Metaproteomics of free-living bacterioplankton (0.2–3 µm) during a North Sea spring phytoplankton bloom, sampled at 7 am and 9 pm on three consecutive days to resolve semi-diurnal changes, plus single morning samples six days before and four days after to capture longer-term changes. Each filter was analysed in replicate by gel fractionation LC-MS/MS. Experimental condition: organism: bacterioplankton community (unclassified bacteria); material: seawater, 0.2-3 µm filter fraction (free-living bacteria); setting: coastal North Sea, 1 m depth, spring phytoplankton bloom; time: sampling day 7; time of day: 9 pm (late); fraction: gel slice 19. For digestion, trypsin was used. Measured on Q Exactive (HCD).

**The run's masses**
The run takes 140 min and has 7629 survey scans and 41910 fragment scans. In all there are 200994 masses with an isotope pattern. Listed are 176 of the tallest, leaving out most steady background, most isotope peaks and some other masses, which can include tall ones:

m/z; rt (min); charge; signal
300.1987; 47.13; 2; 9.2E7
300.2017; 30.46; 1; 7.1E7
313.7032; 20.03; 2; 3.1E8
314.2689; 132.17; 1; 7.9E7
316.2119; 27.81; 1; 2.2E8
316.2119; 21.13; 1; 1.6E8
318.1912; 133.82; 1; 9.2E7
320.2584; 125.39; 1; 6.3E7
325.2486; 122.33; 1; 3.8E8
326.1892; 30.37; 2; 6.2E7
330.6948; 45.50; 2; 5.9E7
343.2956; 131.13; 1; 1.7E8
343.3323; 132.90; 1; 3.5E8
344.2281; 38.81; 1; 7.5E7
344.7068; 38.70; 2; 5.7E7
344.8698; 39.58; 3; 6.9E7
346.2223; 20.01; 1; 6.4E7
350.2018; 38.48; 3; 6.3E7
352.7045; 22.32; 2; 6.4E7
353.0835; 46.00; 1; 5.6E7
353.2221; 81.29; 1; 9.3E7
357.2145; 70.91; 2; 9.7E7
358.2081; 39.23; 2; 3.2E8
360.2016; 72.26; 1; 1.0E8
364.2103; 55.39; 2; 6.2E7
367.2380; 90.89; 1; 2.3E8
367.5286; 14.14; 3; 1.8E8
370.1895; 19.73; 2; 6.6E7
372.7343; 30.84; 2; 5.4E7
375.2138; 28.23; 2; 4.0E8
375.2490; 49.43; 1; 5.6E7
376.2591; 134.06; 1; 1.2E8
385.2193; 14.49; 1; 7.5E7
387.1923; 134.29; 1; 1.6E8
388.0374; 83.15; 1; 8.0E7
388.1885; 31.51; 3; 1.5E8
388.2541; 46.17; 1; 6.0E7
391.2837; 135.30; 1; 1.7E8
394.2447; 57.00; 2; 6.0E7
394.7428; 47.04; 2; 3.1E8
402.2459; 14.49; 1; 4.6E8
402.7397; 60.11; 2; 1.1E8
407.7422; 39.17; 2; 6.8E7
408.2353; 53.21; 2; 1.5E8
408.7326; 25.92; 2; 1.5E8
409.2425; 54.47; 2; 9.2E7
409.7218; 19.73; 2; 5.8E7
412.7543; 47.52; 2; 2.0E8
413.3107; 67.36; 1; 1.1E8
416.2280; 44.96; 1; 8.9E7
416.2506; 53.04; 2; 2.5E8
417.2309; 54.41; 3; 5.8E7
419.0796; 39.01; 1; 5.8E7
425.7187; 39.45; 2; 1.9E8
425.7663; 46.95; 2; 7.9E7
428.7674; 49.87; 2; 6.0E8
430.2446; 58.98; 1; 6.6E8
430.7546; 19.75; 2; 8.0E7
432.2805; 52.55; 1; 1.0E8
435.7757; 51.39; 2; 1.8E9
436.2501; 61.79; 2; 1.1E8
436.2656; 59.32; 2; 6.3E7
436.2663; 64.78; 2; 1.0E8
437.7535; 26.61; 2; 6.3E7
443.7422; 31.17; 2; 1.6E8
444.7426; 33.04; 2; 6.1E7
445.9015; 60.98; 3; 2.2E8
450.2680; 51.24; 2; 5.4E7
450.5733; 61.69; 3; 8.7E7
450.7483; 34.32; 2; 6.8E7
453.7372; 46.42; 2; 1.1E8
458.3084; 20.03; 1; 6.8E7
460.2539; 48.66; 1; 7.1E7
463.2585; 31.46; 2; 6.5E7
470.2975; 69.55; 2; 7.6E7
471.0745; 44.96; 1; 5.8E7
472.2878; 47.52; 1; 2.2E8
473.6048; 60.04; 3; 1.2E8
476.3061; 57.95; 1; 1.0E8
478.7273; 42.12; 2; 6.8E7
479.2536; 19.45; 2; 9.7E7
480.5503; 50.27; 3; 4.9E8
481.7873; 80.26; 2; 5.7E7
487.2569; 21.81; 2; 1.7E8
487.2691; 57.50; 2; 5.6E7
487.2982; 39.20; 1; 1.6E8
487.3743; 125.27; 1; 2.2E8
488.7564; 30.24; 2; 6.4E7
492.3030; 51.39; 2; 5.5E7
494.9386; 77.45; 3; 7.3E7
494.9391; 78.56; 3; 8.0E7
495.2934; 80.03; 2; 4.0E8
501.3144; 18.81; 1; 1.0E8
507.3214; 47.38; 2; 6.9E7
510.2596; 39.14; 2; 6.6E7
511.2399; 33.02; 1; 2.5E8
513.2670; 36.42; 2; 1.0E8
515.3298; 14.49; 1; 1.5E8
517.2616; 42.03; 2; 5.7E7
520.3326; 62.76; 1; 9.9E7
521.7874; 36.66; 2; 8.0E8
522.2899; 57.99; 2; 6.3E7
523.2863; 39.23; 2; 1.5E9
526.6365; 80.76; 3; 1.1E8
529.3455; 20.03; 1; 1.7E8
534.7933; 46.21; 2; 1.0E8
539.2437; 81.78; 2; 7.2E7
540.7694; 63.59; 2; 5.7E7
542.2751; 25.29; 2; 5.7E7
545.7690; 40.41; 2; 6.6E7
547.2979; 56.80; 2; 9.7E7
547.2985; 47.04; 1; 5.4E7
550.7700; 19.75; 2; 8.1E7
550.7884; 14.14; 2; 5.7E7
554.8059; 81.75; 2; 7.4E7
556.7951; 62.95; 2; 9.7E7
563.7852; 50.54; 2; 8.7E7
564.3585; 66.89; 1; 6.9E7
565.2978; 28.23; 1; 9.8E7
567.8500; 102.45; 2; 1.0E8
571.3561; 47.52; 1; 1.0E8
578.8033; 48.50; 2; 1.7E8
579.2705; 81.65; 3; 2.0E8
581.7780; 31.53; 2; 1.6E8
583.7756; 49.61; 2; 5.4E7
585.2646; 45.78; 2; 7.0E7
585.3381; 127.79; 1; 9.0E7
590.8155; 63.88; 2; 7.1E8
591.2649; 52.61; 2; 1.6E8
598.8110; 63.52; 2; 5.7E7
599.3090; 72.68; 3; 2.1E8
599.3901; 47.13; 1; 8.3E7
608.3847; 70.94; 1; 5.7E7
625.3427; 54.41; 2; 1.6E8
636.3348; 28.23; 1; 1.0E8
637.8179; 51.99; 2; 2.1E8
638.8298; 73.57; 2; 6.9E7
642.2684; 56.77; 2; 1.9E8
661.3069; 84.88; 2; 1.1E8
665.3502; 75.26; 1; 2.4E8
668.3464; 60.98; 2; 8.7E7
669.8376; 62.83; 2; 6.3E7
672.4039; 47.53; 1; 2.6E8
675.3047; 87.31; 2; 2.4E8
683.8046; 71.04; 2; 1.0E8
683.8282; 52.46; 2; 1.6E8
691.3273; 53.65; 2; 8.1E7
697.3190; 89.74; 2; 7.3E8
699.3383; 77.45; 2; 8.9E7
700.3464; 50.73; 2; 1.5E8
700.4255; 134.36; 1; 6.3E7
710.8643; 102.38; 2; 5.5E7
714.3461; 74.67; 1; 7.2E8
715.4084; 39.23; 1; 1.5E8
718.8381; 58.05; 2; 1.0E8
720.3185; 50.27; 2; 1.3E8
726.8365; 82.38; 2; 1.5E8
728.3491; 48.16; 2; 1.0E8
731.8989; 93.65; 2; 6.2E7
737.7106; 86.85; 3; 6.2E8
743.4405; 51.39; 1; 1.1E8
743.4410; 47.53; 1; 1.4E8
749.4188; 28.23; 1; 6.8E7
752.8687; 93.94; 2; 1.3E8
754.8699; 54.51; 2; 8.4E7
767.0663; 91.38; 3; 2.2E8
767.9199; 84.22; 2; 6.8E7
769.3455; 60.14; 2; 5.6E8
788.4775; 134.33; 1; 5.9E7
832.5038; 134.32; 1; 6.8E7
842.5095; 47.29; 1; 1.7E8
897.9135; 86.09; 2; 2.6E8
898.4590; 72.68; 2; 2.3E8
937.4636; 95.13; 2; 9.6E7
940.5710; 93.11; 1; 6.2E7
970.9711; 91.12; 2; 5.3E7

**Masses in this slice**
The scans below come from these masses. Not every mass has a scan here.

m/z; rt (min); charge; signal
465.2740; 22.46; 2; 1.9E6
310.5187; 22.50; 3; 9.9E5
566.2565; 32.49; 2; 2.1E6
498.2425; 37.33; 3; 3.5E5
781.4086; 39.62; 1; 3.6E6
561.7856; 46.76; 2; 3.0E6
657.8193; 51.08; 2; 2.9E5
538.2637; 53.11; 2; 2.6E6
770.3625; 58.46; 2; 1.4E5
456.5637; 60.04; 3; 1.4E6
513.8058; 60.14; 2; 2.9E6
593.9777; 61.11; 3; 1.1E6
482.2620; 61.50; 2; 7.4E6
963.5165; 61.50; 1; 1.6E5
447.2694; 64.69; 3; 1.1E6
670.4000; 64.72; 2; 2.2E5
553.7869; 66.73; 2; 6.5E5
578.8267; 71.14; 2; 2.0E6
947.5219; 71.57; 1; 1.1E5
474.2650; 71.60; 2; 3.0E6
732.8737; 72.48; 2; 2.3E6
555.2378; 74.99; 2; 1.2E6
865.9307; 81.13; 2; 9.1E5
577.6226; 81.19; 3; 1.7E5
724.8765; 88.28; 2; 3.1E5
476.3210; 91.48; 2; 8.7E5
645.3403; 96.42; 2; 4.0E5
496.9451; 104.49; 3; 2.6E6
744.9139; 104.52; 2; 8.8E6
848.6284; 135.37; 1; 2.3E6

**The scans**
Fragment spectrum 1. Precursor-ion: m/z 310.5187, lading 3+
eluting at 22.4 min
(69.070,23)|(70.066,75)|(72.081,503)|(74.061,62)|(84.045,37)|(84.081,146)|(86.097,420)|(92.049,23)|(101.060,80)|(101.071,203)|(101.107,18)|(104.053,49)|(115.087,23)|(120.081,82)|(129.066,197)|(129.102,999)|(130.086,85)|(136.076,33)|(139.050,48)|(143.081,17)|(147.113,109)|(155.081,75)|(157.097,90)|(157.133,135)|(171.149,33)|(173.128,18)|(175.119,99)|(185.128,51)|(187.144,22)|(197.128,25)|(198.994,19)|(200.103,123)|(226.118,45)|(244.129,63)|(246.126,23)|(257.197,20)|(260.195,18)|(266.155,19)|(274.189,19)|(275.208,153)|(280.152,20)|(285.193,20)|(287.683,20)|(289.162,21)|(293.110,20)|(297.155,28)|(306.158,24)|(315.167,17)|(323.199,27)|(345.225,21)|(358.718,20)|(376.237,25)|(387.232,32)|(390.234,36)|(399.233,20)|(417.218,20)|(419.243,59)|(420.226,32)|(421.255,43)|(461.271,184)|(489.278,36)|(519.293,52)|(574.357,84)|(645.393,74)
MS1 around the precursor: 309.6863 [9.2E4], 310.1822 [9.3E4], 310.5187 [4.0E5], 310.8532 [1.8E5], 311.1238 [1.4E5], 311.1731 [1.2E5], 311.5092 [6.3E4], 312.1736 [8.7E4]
Fragment matches:
* 147.11 = y1
* 74.06 = y1 2+
* 275.21 = y2
* 390.23 = y3
* 461.27 = y4
* 574.36 = y5
* 287.68 = y5 2+
* 645.39 = y6
* 323.20 = y6 2+
* 358.72 = y7 2+
* 387.23 = y8 2+
* 157.10 = b2
* 130.09 = y1-NH3
* 257.20 = y2-H2O
* 129.10 = a2
* 101.07 = internal GA-CO
* 115.09 = internal AA-CO
* 129.07 = internal GA
* 143.08 = internal AA
* 157.13 = internal AI-CO
* 185.13 = internal AI
* 200.10 = internal GAA
* 244.13 = internal DK
* 315.17 = internal ADK
* 72.08 = imm(V)
* 84.08 = imm(K-NH3)
* 86.10 = imm(L/I)
* 101.11 = imm(K)
Rank 1: GVGAAIADKK
Conf.: 0.99

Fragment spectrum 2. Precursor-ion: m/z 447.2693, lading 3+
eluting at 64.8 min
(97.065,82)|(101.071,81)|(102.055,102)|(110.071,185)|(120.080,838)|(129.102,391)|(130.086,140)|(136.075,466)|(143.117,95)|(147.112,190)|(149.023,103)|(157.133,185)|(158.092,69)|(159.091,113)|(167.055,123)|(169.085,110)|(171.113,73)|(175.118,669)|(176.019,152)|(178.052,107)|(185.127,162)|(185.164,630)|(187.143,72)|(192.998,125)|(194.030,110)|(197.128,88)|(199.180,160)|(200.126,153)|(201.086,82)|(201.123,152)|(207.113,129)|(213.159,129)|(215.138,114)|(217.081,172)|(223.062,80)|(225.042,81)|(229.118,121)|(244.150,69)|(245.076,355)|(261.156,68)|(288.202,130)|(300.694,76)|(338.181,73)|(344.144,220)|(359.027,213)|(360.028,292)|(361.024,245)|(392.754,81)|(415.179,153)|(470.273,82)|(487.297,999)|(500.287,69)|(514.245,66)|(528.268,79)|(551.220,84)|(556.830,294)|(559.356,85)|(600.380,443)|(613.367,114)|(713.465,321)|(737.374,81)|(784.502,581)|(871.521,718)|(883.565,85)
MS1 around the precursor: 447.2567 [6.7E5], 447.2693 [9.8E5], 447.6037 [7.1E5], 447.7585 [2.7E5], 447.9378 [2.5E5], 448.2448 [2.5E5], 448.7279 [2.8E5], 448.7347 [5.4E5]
Fragment matches:
* 175.12 = y1
* 487.30 = y4
* 244.15 = y4 2+
* 600.38 = y5
* 300.69 = y5 2+
* 713.47 = y6
* 784.50 = y7
* 392.75 = y7 2+
* 883.57 = y8
* 158.09 = y1-NH3
* 470.27 = y4-NH3
* 199.18 = a2
* 344.14 = internal IDD
Rank 1: IIDDVAILPSKR
Conf.: 0.99

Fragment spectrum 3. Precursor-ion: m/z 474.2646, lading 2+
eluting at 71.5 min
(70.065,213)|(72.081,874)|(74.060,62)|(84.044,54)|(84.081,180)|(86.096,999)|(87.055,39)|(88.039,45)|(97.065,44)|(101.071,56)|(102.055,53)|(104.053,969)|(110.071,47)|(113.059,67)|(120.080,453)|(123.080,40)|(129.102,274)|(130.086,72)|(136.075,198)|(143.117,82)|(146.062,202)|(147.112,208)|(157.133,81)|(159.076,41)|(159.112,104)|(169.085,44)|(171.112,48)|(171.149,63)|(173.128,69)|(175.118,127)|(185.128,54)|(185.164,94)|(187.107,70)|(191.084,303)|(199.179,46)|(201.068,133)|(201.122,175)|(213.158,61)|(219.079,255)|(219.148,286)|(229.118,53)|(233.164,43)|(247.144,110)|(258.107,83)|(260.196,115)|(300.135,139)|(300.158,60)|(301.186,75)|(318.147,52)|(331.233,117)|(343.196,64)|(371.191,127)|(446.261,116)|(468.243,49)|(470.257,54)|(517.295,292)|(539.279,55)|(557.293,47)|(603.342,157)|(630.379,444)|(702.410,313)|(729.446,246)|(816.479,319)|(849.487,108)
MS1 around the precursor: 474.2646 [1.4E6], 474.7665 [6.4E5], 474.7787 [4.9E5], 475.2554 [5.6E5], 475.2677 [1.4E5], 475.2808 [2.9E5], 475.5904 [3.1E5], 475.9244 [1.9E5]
Fragment matches:
* 147.11 = y1
* 260.20 = y2
* 331.23 = y3
* 446.26 = y4
* 517.30 = y5
* 630.38 = y6
* 729.45 = y7
* 816.48 = y8
* 219.08 = b2
* 318.15 = b3
* 129.10 = y1-H2O
* 130.09 = y1-NH3
* 201.07 = b2-H2O
* 300.14 = b3-H2O
* 191.08 = a2
* 157.13 = internal LA-CO
* 159.11 = internal SV-CO
* 185.13 = internal LA
* 185.16 = internal VL-CO
* 187.11 = internal SV
* 213.16 = internal VL
* 258.11 = internal ADA
* 371.19 = internal LADA
* 72.08 = imm(V)
* 84.08 = imm(K-NH3)
* 86.10 = imm(L/I)
* 88.04 = imm(D)
* 104.05 = imm(M)
Rank 1: MSVLADALK
Conf.: 0.99

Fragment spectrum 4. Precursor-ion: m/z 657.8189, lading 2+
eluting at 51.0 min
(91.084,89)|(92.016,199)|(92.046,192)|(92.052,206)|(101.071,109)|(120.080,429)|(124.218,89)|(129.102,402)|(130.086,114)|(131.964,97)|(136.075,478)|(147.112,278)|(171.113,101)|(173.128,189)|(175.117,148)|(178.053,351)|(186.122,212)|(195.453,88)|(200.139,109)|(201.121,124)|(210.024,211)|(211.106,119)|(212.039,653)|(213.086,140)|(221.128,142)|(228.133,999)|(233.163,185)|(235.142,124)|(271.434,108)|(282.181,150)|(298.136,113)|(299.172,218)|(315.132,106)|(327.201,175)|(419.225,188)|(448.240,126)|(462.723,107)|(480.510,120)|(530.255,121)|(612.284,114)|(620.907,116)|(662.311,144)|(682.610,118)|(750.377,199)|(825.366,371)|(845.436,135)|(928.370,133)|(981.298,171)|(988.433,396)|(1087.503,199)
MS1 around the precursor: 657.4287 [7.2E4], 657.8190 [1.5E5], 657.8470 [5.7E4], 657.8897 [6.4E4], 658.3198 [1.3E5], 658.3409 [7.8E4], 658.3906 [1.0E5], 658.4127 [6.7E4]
Fragment matches:
* 147.11 = y1
* 419.23 = y5
* 662.31 = y7
* 825.37 = y8
* 988.43 = y9
* 1087.50 = y10
* 228.13 = b2
* 327.20 = b3
* 129.10 = y1-H2O
* 130.09 = y1-NH3
* 186.12 = y2-H2O
* 530.26 = y6-H2O
* 211.11 = b2-NH3
* 200.14 = a2
* 136.08 = imm(Y)
Rank 1: INVYYNEASGGK
Conf.: 0.95

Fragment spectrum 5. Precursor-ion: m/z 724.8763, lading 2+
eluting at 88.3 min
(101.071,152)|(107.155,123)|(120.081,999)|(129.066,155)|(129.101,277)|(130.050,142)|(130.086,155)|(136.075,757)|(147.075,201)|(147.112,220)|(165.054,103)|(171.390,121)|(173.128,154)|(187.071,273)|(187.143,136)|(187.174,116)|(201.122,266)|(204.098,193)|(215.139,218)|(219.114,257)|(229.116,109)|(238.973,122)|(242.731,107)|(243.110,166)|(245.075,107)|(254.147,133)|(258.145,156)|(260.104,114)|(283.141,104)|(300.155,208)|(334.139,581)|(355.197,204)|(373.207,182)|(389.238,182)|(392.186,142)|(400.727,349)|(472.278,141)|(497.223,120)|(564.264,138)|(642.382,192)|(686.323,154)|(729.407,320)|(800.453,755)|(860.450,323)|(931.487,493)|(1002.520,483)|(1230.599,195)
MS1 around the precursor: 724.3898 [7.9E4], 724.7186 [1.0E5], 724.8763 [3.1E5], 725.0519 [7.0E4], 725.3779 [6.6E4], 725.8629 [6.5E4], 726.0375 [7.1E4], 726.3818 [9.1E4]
Fragment matches:
* 147.11 = y1
* 642.38 = y6
* 729.41 = y7
* 860.45 = y8
* 931.49 = y9
* 1002.52 = y10
* 219.11 = b2
* 334.14 = b3
* 129.10 = y1-H2O
* 130.09 = y1-NH3
* 300.16 = internal ADL
* 120.08 = imm(F)
Rank 1: FADLAAMSPVDAIK
Conf.: 0.99

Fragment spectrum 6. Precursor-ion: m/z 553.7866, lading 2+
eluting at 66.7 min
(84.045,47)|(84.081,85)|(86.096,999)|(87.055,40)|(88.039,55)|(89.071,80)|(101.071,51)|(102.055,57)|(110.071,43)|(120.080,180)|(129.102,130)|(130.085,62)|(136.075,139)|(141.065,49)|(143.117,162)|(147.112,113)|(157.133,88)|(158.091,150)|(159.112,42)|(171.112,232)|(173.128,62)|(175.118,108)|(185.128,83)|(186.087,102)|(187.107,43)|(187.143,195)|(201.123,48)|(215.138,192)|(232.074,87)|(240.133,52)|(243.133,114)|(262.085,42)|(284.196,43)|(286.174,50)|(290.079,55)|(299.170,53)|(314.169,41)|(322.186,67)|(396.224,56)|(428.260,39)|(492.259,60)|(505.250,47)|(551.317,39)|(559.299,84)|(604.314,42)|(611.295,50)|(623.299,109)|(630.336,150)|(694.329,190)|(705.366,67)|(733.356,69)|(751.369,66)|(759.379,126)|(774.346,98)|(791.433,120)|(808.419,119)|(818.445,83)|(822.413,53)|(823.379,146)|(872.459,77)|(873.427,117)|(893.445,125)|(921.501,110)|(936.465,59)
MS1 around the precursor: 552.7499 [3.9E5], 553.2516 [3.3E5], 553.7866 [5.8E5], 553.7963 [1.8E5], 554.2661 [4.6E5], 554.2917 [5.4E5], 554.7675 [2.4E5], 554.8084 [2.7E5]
Fragment matches:
* 175.12 = y1
* 492.26 = y4
* 623.30 = y5
* 694.33 = y6
* 823.38 = y7
* 936.47 = y8
* 171.11 = b2
* 284.20 = b3
* 158.09 = y1-NH3
* 428.26 = y4-CH4SO
* 559.30 = y5-CH4SO
* 630.34 = y6-CH4SO
* 759.38 = y7-CH4SO
* 872.46 = y8-CH4SO
* 143.12 = a2
* 314.17 = internal ALE
* 84.05 = imm(E-H2O)
* 86.10 = imm(L/I)
* 102.06 = imm(E)
Rank 1: VALEAMVM[Oxidation]AR
Conf.: 0.95
Next best: VALEAM[Oxidation]VMAR (confidence 0.05)
Localization is not certain.

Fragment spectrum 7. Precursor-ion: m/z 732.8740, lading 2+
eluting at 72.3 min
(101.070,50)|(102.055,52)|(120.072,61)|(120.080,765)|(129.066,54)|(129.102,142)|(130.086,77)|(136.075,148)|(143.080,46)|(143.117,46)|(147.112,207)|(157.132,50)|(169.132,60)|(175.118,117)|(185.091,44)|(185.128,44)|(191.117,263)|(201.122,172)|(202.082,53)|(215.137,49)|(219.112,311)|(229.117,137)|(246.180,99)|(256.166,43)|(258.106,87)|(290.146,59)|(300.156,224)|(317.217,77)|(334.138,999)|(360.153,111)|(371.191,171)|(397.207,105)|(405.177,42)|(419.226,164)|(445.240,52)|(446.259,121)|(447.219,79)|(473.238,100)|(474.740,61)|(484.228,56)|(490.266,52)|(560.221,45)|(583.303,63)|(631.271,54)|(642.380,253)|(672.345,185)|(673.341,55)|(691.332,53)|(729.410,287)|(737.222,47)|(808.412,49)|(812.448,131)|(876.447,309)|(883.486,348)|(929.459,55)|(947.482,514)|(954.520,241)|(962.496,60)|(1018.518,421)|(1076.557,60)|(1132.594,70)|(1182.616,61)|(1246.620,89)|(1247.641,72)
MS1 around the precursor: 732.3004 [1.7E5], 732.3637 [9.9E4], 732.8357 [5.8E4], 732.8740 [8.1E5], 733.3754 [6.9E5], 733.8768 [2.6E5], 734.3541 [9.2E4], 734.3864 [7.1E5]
Relative to scan 5, this peptide measures about 16.00 Da heavier. Recurring here: scan 5's b2, b3, y1, y6 and y7. Moved by the same mass: scan 5's y8 to 876.45, y9 to 947.48, y10 to 1018.52.
Fragment matches:
* 147.11 = y1
* 446.26 = y4
* 642.38 = y6
* 729.41 = y7
* 876.45 = y8
* 947.48 = y9
* 1018.52 = y10
* 1246.62 = y12
* 219.11 = b2
* 334.14 = b3
* 447.22 = b4
* 129.10 = y1-H2O
* 130.09 = y1-NH3
* 812.45 = y8-CH4SO
* 883.49 = y9-CH4SO
* 954.52 = y10-CH4SO
* 191.12 = a2
* 419.23 = a4
* 143.08 = internal AA
* 157.13 = internal LA-CO
* 185.09 = internal SP
* 185.13 = internal LA
* 201.12 = internal DL-CO
* 229.12 = internal DL
* 256.17 = internal LAA
* 300.16 = internal ADL
* 371.19 = internal ADLA
* 120.08 = imm(F)
Rank 1: FADLAAM[Oxidation]SPVDAIK
Conf.: 0.99

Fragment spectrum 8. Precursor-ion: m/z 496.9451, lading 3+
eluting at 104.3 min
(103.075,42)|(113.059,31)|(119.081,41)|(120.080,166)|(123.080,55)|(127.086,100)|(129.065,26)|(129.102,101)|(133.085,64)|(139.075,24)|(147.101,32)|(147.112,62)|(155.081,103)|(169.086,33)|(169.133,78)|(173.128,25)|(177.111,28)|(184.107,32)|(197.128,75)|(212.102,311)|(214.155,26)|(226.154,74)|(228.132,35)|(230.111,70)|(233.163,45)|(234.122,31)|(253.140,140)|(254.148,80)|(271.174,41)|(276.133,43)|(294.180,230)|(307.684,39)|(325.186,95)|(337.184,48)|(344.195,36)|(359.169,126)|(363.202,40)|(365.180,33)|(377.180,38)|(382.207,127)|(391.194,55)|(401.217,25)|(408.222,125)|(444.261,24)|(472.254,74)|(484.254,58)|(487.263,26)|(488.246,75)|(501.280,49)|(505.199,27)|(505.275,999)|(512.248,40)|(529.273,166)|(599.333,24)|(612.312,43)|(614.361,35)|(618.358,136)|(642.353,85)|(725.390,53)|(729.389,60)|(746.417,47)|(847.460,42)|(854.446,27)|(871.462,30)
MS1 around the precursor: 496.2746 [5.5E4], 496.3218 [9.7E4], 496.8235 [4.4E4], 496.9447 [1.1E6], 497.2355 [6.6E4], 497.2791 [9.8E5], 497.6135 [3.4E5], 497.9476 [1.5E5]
Fragment matches:
* 147.11 = y1
* 294.18 = y2
* 408.22 = y3
* 505.28 = y4
* 253.14 = y4 2+
* 618.36 = y5
* 746.42 = y6
* 847.46 = y7
* 155.08 = b2
* 254.15 = b3
* 382.21 = b4
* 529.27 = b5
* 642.35 = b6
* 871.46 = b8
* 129.10 = y1-H2O
* 391.19 = y3-NH3
* 487.26 = y4-H2O
* 488.25 = y4-NH3
* 729.39 = y6-NH3
* 365.18 = b4-NH3
* 512.25 = b5-NH3
* 725.39 = b7-H2O
* 127.09 = a2
* 226.15 = a3
* 501.28 = a5
* 614.36 = a6
* 169.13 = internal PV-CO
* 184.11 = internal PN-CO
* 197.13 = internal PV
* 212.10 = internal PN
* 228.13 = internal VQ
* 230.11 = internal TQ
* 276.13 = internal QF
* 325.19 = internal PVQ
* 359.17 = internal PNF
* 472.25 = internal PVQF
* 120.08 = imm(F)
Rank 1: GPVQFITQIPNFK
Conf.: 0.99

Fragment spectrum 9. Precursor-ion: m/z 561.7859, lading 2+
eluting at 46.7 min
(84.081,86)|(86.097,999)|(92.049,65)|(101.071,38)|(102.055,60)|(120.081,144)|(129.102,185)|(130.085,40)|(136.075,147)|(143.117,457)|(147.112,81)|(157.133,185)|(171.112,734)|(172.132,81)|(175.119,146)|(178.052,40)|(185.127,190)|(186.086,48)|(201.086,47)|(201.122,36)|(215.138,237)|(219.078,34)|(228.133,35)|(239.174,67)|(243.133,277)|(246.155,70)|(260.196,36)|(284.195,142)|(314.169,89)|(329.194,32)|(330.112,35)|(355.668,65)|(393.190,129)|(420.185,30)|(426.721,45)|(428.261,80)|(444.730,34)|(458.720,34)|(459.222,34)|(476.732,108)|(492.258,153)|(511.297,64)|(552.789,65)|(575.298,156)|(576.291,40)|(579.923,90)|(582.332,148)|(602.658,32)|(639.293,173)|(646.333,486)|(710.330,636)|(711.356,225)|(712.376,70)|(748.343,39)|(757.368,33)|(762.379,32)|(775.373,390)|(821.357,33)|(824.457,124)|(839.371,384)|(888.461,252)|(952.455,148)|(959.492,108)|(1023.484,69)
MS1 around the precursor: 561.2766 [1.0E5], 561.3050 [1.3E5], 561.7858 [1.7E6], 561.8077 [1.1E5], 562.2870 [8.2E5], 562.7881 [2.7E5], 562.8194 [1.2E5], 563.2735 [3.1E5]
Compared with scan 6, this peptide measures about 16.00 Da heavier. The peaks in common include scan 6's b2, b3, y1 and y4. Shifted by that mass: scan 6's y5 to 639.29, y6 to 710.33, y7 to 839.37, y8 to 952.46.
Fragment matches:
* 175.12 = y1
* 246.16 = y2
* 393.19 = y3
* 492.26 = y4
* 639.29 = y5
* 710.33 = y6
* 355.67 = y6 2+
* 839.37 = y7
* 420.19 = y7 2+
* 952.46 = y8
* 476.73 = y8 2+
* 1023.48 = y9
* 171.11 = b2
* 284.20 = b3
* 329.19 = y3-CH4SO
* 428.26 = y4-CH4SO
* 575.30 = y5-CH4SO
* 646.33 = y6-CH4SO
* 775.37 = y7-CH4SO
* 821.36 = y7-H2O
* 888.46 = y8-CH4SO
* 444.73 = y8-CH4SO 2+
* 959.49 = y9-CH4SO
* 143.12 = a2
* 157.13 = internal AL-CO
* 185.13 = internal AL
* 201.09 = internal EA
* 215.14 = internal LE-CO
* 219.08 = internal AM[Oxidation]
* 243.13 = internal LE
* 314.17 = internal ALE
* 86.10 = imm(L/I)
* 102.06 = imm(E)
Rank 1: VALEAM[Oxidation]VM[Oxidation]AR
Conf.: 0.99

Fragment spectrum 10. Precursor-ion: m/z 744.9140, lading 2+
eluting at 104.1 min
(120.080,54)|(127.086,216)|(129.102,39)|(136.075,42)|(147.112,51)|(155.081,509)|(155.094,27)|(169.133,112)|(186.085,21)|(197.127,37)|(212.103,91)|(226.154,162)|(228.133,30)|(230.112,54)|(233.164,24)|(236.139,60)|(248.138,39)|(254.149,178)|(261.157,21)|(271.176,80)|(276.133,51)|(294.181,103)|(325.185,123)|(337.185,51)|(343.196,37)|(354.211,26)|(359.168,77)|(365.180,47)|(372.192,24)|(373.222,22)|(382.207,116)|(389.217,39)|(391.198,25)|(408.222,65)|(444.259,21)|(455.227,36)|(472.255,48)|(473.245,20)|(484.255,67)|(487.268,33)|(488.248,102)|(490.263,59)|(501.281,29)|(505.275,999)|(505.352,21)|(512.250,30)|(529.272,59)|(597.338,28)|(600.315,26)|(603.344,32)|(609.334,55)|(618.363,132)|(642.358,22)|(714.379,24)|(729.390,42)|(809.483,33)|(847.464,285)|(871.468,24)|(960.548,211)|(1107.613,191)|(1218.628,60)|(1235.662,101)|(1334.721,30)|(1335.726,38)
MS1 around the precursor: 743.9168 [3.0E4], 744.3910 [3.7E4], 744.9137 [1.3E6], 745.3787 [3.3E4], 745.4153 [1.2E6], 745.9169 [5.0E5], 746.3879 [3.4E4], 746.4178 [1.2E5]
Same neutral mass as scan 8, in a different charge state and at about the same time. The peaks in common include that scan's b6, b8, y1, y2, y3, y4, y5 and y7.
Fragment matches:
* 147.11 = y1
* 294.18 = y2
* 408.22 = y3
* 505.28 = y4
* 618.36 = y5
* 847.46 = y7
* 960.55 = y8
* 1107.61 = y9
* 1235.66 = y10
* 155.08 = b2
* 254.15 = b3
* 382.21 = b4
* 529.27 = b5
* 642.36 = b6
* 871.47 = b8
* 129.10 = y1-H2O
* 391.20 = y3-NH3
* 487.27 = y4-H2O
* 488.25 = y4-NH3
* 729.39 = y6-NH3
* 609.33 = y10-H2O 2+
* 236.14 = b3-H2O
* 365.18 = b4-NH3
* 512.25 = b5-NH3
* 127.09 = a2
* 226.15 = a3
* 354.21 = a4
* 501.28 = a5
* 169.13 = internal PV-CO
* 197.13 = internal PV
* 212.10 = internal PN
* 228.13 = internal VQ
* 230.11 = internal TQ
* 233.16 = internal FI-CO
* 248.14 = internal QF-CO
* 261.16 = internal FI
* 276.13 = internal QF
* 325.19 = internal PVQ
* 343.20 = internal ITQ
* 359.17 = internal PNF
* 389.22 = internal QFI
* 472.26 = internal PVQF
* 490.26 = internal QFIT
* 120.08 = imm(F)
Rank 1: GPVQFITQIPNFK
Conf.: 0.99

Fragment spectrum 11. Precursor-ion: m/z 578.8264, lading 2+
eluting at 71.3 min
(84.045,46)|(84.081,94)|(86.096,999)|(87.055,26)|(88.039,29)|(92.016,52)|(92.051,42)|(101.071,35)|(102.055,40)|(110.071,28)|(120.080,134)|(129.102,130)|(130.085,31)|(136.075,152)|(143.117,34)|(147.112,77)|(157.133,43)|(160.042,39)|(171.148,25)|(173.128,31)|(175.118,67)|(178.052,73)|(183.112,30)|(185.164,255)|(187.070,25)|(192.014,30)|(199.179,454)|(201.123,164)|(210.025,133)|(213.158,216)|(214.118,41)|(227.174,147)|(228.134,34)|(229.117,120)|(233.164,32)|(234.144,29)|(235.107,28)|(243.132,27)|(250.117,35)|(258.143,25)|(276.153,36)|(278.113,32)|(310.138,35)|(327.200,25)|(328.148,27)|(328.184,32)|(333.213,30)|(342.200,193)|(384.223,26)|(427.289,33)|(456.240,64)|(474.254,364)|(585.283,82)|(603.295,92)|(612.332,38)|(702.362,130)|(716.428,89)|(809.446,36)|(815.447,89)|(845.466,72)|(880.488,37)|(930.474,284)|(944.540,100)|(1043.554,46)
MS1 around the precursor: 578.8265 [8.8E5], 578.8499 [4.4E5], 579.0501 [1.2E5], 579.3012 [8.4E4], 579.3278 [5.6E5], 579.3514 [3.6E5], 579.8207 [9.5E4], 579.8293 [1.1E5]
Fragment matches:
* 147.11 = y1
* 276.15 = y2
* 474.25 = y4
* 603.30 = y5
* 702.36 = y6
* 815.45 = y7
* 930.47 = y8
* 1043.55 = y9
* 227.17 = b2
* 342.20 = b3
* 129.10 = y1-H2O
* 130.09 = y1-NH3
* 258.14 = y2-H2O
* 456.24 = y4-H2O
* 585.28 = y5-H2O
* 199.18 = a2
* 185.16 = internal IV-CO
* 201.12 = internal LD-CO
* 213.16 = internal IV
* 229.12 = internal LD
* 310.14 = internal EPT-H2O
* 328.15 = internal EPT
* 328.18 = internal DIV
* 84.05 = imm(E-H2O)
* 84.08 = imm(K-NH3)
* 86.10 = imm(L/I)
* 88.04 = imm(D)
* 102.06 = imm(E)
Rank 1: LLDIVEPTEK
Conf.: 0.99

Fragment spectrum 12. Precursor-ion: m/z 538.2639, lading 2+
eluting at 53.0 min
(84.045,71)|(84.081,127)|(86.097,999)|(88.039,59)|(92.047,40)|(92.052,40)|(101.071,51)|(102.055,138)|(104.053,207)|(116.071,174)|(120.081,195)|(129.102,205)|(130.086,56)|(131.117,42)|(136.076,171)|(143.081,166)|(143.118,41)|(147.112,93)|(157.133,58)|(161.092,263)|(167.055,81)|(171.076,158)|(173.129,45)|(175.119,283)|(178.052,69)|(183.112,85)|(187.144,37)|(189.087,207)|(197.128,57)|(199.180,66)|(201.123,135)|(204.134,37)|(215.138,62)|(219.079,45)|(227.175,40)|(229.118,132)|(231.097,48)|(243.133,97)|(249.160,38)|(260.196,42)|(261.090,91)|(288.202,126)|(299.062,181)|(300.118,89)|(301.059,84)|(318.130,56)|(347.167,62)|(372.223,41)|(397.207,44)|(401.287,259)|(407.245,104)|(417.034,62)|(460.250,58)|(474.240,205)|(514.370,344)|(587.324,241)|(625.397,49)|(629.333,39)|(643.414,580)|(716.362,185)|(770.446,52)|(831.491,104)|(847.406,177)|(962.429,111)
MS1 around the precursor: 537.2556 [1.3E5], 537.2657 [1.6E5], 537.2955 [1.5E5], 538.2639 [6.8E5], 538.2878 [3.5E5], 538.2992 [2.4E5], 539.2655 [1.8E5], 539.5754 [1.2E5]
Fragment matches:
* 175.12 = y1
* 474.24 = y4
* 587.32 = y5
* 716.36 = y6
* 847.41 = y7
* 962.43 = y8
* 229.12 = b2
* 201.12 = a2
* 84.05 = imm(E-H2O)
* 86.10 = imm(L/I)
* 88.04 = imm(D)
* 101.07 = imm(Q)
* 102.06 = imm(E)
* 104.05 = imm(M)
Rank 1: LDMEINQGR
Conf.: 0.99

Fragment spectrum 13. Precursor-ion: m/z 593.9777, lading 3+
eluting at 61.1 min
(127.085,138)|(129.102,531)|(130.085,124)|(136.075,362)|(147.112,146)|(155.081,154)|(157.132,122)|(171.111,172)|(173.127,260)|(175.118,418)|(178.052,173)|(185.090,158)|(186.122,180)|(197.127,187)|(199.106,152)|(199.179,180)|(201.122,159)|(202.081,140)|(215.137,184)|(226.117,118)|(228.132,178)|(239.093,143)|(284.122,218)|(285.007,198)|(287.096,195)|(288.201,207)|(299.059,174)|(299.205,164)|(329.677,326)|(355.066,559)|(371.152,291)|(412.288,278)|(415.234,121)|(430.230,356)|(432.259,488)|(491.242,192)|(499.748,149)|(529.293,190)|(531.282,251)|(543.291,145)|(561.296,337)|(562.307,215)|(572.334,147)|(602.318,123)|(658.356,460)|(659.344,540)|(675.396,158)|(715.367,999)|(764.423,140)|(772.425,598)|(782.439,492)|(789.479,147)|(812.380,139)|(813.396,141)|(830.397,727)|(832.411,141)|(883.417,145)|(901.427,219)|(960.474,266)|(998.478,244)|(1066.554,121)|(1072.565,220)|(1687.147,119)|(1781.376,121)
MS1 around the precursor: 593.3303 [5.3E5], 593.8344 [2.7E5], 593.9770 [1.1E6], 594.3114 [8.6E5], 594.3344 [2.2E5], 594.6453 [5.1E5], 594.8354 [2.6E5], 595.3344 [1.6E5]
Fragment matches:
* 175.12 = y1
* 288.20 = y2
* 432.26 = y4
* 561.30 = y5
* 658.36 = y6
* 329.68 = y6 2+
* 715.37 = y7
* 830.40 = y8
* 901.43 = y9
* 998.48 = y10
* 499.75 = y10 2+
* 186.12 = b2
* 299.21 = b3
* 412.29 = b4
* 782.44 = b8
* 415.23 = y4-NH3
* 543.29 = y5-H2O
* 812.38 = y8-H2O
* 883.42 = y9-H2O
* 764.42 = b8-H2O
* 127.09 = internal GP-CO
* 155.08 = internal GP
* 171.11 = internal LG
* 173.13 = internal SI-CO
* 199.11 = internal PT
* 201.12 = internal SI
* 284.12 = internal DPA
* 371.15 = internal GPTD
Rank 1: GKLLGPTDPADGPEGSIR
Conf.: 0.99

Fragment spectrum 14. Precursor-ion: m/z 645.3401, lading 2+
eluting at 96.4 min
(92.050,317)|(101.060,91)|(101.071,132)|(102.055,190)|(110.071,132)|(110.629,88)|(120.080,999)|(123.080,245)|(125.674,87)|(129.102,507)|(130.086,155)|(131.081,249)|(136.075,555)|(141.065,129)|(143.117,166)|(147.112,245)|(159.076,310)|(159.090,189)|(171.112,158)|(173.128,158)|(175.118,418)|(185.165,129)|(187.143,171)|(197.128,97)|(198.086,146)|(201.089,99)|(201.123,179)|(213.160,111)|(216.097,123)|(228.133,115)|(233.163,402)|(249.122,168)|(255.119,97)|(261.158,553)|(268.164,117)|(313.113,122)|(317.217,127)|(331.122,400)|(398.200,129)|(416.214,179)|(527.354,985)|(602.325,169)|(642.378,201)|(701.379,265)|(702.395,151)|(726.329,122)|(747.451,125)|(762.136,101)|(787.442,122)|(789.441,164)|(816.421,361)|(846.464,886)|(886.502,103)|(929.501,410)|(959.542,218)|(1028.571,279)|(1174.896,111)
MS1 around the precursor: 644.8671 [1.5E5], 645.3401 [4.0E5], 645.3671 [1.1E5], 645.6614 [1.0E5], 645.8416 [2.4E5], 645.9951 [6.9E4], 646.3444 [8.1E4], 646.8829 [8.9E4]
Fragment matches:
* 147.11 = y1
* 317.22 = y3
* 527.35 = y5
* 642.38 = y6
* 789.44 = y7
* 846.46 = y8
* 959.54 = y9
* 159.08 = b2
* 216.10 = b3
* 331.12 = b4
* 129.10 = y1-H2O
* 130.09 = y1-NH3
* 141.07 = b2-H2O
* 198.09 = b3-H2O
* 313.11 = b4-H2O
* 131.08 = a2
* 268.16 = internal PLG
* 120.08 = imm(F)
Rank 1: GTGDIGFDPLGLK
Conf.: 0.99

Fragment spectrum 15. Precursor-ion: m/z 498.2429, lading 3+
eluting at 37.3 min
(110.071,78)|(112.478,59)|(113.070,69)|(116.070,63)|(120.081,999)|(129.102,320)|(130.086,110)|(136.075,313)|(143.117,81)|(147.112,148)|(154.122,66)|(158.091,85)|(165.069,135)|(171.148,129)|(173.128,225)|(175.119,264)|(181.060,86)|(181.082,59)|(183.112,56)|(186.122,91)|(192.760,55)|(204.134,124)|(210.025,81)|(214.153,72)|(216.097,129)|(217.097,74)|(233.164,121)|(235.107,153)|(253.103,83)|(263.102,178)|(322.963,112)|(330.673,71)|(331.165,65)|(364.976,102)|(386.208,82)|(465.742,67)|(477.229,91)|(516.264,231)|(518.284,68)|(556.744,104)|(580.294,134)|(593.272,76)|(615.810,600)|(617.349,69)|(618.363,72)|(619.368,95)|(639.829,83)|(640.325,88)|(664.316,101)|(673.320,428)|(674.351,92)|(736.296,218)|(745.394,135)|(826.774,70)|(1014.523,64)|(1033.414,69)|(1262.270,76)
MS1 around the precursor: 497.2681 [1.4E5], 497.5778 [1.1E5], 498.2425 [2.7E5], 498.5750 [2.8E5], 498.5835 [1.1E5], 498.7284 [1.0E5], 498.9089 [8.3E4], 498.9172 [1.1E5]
Fragment matches:
* 175.12 = y1
* 465.74 = y8 2+
* 516.26 = y9 2+
* 580.29 = y10 2+
* 615.81 = y11 2+
* 673.32 = y12 2+
* 263.10 = b2
* 158.09 = y1-NH3
* 664.32 = y12-H2O 2+
* 235.11 = a2
* 120.08 = imm(F)
Rank 1: FDAQTGADREVQR
Conf.: 0.95

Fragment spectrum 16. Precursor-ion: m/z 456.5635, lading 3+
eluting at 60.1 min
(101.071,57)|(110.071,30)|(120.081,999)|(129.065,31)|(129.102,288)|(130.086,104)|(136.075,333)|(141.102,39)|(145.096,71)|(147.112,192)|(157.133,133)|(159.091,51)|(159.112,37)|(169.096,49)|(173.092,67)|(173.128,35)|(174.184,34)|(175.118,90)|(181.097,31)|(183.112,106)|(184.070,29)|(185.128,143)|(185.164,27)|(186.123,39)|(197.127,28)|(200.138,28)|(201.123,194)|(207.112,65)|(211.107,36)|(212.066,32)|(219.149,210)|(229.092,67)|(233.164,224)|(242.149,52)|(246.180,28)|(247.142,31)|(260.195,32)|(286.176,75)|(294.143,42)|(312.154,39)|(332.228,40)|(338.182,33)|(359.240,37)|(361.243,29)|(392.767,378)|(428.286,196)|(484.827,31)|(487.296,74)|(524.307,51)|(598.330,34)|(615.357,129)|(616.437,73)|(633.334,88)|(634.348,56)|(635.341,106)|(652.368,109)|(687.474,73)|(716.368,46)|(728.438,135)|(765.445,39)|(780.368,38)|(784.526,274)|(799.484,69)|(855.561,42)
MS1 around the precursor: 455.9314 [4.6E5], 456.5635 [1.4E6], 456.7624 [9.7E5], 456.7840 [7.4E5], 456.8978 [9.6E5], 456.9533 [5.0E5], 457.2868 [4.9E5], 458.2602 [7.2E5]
Fragment matches:
* 147.11 = y1
* 332.23 = y3
* 633.33 = y5
* 780.37 = y6
* 247.14 = b2
* 129.10 = y1-H2O
* 130.09 = y1-NH3
* 716.37 = y6-CH4SO
* 219.15 = a2
* 120.08 = imm(F)
* 159.09 = imm(W)
Rank 1: FVNNLM[Oxidation]WDGKK
Conf.: 0.99

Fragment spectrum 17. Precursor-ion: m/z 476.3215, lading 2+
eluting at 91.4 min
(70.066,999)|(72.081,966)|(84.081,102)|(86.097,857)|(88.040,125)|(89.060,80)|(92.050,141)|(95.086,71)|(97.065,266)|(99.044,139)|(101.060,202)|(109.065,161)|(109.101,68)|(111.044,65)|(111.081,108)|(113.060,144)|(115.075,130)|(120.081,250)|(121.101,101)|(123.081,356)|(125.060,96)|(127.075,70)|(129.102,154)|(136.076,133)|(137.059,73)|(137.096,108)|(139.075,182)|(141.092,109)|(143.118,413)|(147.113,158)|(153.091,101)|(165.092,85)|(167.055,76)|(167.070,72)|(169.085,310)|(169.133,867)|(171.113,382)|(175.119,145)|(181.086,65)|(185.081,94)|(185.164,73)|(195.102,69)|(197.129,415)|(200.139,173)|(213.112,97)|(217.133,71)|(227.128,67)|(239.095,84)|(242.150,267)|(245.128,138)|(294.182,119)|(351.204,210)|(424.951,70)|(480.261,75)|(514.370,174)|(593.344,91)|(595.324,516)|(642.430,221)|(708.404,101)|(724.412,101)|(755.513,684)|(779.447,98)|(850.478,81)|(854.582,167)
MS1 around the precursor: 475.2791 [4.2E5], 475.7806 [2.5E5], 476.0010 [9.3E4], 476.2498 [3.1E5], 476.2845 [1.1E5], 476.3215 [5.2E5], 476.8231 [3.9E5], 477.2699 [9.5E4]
Fragment matches:
* 175.12 = y1
* 514.37 = y4
* 642.43 = y5
* 755.51 = y6
* 854.58 = y7
* 197.13 = b2
* 169.13 = a2
* 242.15 = internal LQ
* 70.07 = imm(P)
* 72.08 = imm(V)
* 86.10 = imm(L/I)
Rank 1: PVLQLILR
Conf.: 0.98

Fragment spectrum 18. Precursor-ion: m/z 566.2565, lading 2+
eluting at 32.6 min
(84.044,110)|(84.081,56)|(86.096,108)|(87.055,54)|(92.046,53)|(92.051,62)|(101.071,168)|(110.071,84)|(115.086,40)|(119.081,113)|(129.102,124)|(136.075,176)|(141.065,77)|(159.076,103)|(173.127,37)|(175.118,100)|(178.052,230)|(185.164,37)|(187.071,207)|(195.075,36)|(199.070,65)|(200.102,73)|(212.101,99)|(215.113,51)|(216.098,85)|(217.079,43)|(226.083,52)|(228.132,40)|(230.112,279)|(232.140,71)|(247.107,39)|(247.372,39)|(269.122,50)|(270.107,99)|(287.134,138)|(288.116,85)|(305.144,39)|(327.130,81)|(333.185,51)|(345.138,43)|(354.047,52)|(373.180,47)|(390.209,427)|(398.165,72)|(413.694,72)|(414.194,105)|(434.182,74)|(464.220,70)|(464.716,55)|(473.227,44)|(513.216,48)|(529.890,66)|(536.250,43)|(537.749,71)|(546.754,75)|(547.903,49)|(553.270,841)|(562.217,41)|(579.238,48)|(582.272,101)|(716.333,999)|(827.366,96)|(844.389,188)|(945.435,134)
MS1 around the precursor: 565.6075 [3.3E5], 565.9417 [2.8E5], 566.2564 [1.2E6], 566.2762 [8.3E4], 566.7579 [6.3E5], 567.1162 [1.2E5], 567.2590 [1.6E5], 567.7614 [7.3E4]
Fragment matches:
* 175.12 = y1
* 232.14 = y2
* 333.19 = y3
* 390.21 = y4
* 553.27 = y5
* 716.33 = y6
* 844.39 = y7
* 945.44 = y8
* 473.23 = y8 2+
* 187.07 = b2
* 288.12 = b3
* 579.24 = b5
* 215.11 = y2-NH3
* 373.18 = y4-NH3
* 536.25 = y5-NH3
* 827.37 = y7-NH3
* 413.69 = y7-H2O 2+
* 464.22 = y8-H2O 2+
* 464.72 = y8-NH3 2+
* 270.11 = b3-H2O
* 398.17 = b4-H2O
* 562.22 = b5-NH3
* 159.08 = a2
* 199.07 = internal DT-H2O
* 212.10 = internal TQ-H2O
* 216.10 = internal GTG
* 217.08 = internal DT
* 230.11 = internal TQ
* 327.13 = internal YY
* 345.14 = internal DTQ
* 84.04 = imm(Q-NH3)
* 101.07 = imm(Q)
* 136.08 = imm(Y)
Rank 1: ADTQYYGTGR
Conf.: 0.99

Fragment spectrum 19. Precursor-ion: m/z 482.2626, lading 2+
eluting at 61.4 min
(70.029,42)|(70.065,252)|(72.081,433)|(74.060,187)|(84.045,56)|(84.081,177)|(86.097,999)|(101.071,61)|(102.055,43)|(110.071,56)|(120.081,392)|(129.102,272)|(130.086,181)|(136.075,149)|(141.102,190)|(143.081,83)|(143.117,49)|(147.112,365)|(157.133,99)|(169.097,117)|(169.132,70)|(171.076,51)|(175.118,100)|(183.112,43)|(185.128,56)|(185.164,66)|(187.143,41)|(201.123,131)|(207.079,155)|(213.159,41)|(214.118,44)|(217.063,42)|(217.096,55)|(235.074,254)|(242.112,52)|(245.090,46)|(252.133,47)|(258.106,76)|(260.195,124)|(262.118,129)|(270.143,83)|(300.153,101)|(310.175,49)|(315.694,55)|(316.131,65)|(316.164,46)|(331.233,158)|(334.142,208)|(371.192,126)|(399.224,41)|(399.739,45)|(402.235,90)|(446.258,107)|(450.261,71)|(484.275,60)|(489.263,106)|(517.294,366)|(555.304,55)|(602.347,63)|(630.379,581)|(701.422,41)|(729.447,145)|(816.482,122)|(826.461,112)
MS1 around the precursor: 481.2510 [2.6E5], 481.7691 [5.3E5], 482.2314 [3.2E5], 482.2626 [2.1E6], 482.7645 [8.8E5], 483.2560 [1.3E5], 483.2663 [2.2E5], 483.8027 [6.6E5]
Relative to scan 3, this peptide measures about 16.00 Da heavier. Shared peaks include that scan's y1, y2, y3, y4, y5, y6, y7 and y8. Moved by the same mass: scan 3's b2 to 235.07, b3 to 334.14.
Fragment matches:
* 147.11 = y1
* 260.20 = y2
* 331.23 = y3
* 446.26 = y4
* 517.29 = y5
* 630.38 = y6
* 315.69 = y6 2+
* 729.45 = y7
* 816.48 = y8
* 235.07 = b2
* 334.14 = b3
* 129.10 = y1-H2O
* 130.09 = y1-NH3
* 399.74 = y8-H2O 2+
* 171.08 = b2-CH4SO
* 217.06 = b2-H2O
* 270.14 = b3-CH4SO
* 316.13 = b3-H2O
* 207.08 = a2
* 450.26 = precursor-CH4SO 2+
* 157.13 = internal LA-CO
* 185.13 = internal LA
* 185.16 = internal VL-CO
* 213.16 = internal VL
* 258.11 = internal ADA
* 300.15 = internal LAD
* 371.19 = internal LADA
* 399.22 = internal VLAD
* 72.08 = imm(V)
* 84.08 = imm(K-NH3)
* 86.10 = imm(L/I)
Rank 1: M[Oxidation]SVLADALK
Conf.: 0.99

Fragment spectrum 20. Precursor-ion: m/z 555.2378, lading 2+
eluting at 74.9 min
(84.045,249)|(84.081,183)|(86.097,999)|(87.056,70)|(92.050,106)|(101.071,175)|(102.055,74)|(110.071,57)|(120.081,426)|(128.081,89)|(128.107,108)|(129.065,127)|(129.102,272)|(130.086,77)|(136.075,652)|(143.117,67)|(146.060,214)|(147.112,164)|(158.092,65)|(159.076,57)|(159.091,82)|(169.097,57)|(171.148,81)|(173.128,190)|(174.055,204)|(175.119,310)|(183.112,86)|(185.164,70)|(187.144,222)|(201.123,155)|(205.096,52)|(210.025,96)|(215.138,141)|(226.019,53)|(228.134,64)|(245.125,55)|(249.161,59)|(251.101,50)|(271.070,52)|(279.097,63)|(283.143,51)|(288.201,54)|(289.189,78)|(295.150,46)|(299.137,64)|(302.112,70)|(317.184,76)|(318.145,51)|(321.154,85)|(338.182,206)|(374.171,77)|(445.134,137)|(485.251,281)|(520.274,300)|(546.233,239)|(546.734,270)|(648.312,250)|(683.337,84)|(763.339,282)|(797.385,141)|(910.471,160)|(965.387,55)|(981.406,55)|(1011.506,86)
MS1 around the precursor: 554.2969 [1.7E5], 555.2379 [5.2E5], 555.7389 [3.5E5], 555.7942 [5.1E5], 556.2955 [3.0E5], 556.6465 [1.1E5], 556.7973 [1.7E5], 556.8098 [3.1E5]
Fragment matches: -
Rank 1: no confident match

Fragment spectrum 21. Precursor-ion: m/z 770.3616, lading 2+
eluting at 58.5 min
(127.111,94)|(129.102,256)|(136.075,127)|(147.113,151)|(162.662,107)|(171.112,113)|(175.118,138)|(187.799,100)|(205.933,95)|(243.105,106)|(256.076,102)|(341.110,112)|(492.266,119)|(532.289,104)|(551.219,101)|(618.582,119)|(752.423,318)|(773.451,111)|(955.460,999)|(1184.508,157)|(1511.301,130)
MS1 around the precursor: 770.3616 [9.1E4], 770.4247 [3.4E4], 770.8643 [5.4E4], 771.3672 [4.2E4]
Fragment matches: -
Rank 1: unassigned

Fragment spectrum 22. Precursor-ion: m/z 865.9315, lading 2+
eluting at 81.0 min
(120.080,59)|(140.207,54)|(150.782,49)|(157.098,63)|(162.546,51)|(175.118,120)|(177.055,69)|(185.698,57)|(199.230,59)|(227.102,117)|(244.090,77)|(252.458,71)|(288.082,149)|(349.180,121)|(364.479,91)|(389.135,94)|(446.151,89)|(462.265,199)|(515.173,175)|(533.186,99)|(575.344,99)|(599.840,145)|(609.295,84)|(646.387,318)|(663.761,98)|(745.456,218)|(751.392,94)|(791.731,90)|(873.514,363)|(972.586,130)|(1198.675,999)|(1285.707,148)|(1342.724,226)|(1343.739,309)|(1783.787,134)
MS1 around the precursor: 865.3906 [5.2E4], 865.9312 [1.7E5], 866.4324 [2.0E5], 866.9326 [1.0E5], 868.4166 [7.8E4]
Fragment matches:
* 175.12 = y1
* 349.18 = y3
* 462.27 = y4
* 575.34 = y5
* 646.39 = y6
* 745.46 = y7
* 873.51 = y8
* 972.59 = y9
* 1198.68 = y11
* 599.84 = y11 2+
* 1285.71 = y12
* 1342.72 = y13
* 288.08 = b3
* 389.14 = b4
* 446.15 = b5
* 533.19 = b6
* 515.17 = b6-H2O
* 227.10 = internal PE
* 1343.74 = y13 M+1
Rank 1: DGDTGSPEVQVAILSSR
Conf.: 0.99

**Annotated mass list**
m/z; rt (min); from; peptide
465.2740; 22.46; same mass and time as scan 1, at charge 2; GVGAAIADKK
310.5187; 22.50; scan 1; GVGAAIADKK
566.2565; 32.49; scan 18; ADTQYYGTGR
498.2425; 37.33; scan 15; FDAQTGADREVQR
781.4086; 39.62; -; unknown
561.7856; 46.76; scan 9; VALEAM[Oxidation]VM[Oxidation]AR
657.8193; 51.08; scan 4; INVYYNEASGGK
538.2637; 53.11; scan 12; LDMEINQGR
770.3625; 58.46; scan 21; unknown
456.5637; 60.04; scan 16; FVNNLM[Oxidation]WDGKK
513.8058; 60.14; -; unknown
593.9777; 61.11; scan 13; GKLLGPTDPADGPEGSIR
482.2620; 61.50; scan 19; M[Oxidation]SVLADALK
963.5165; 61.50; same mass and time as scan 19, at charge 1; M[Oxidation]SVLADALK
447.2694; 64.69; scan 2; IIDDVAILPSKR
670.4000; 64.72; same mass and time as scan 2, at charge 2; IIDDVAILPSKR
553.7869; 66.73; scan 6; VALEAMVM[Oxidation]AR (site uncertain)
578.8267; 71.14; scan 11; LLDIVEPTEK
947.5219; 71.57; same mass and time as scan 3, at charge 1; MSVLADALK
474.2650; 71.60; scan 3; MSVLADALK
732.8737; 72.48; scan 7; FADLAAM[Oxidation]SPVDAIK
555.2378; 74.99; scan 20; unknown
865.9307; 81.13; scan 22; DGDTGSPEVQVAILSSR
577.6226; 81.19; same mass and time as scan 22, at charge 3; DGDTGSPEVQVAILSSR
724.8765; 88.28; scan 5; FADLAAMSPVDAIK
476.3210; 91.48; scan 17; PVLQLILR
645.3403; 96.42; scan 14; GTGDIGFDPLGLK
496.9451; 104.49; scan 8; GPVQFITQIPNFK
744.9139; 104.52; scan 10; GPVQFITQIPNFK
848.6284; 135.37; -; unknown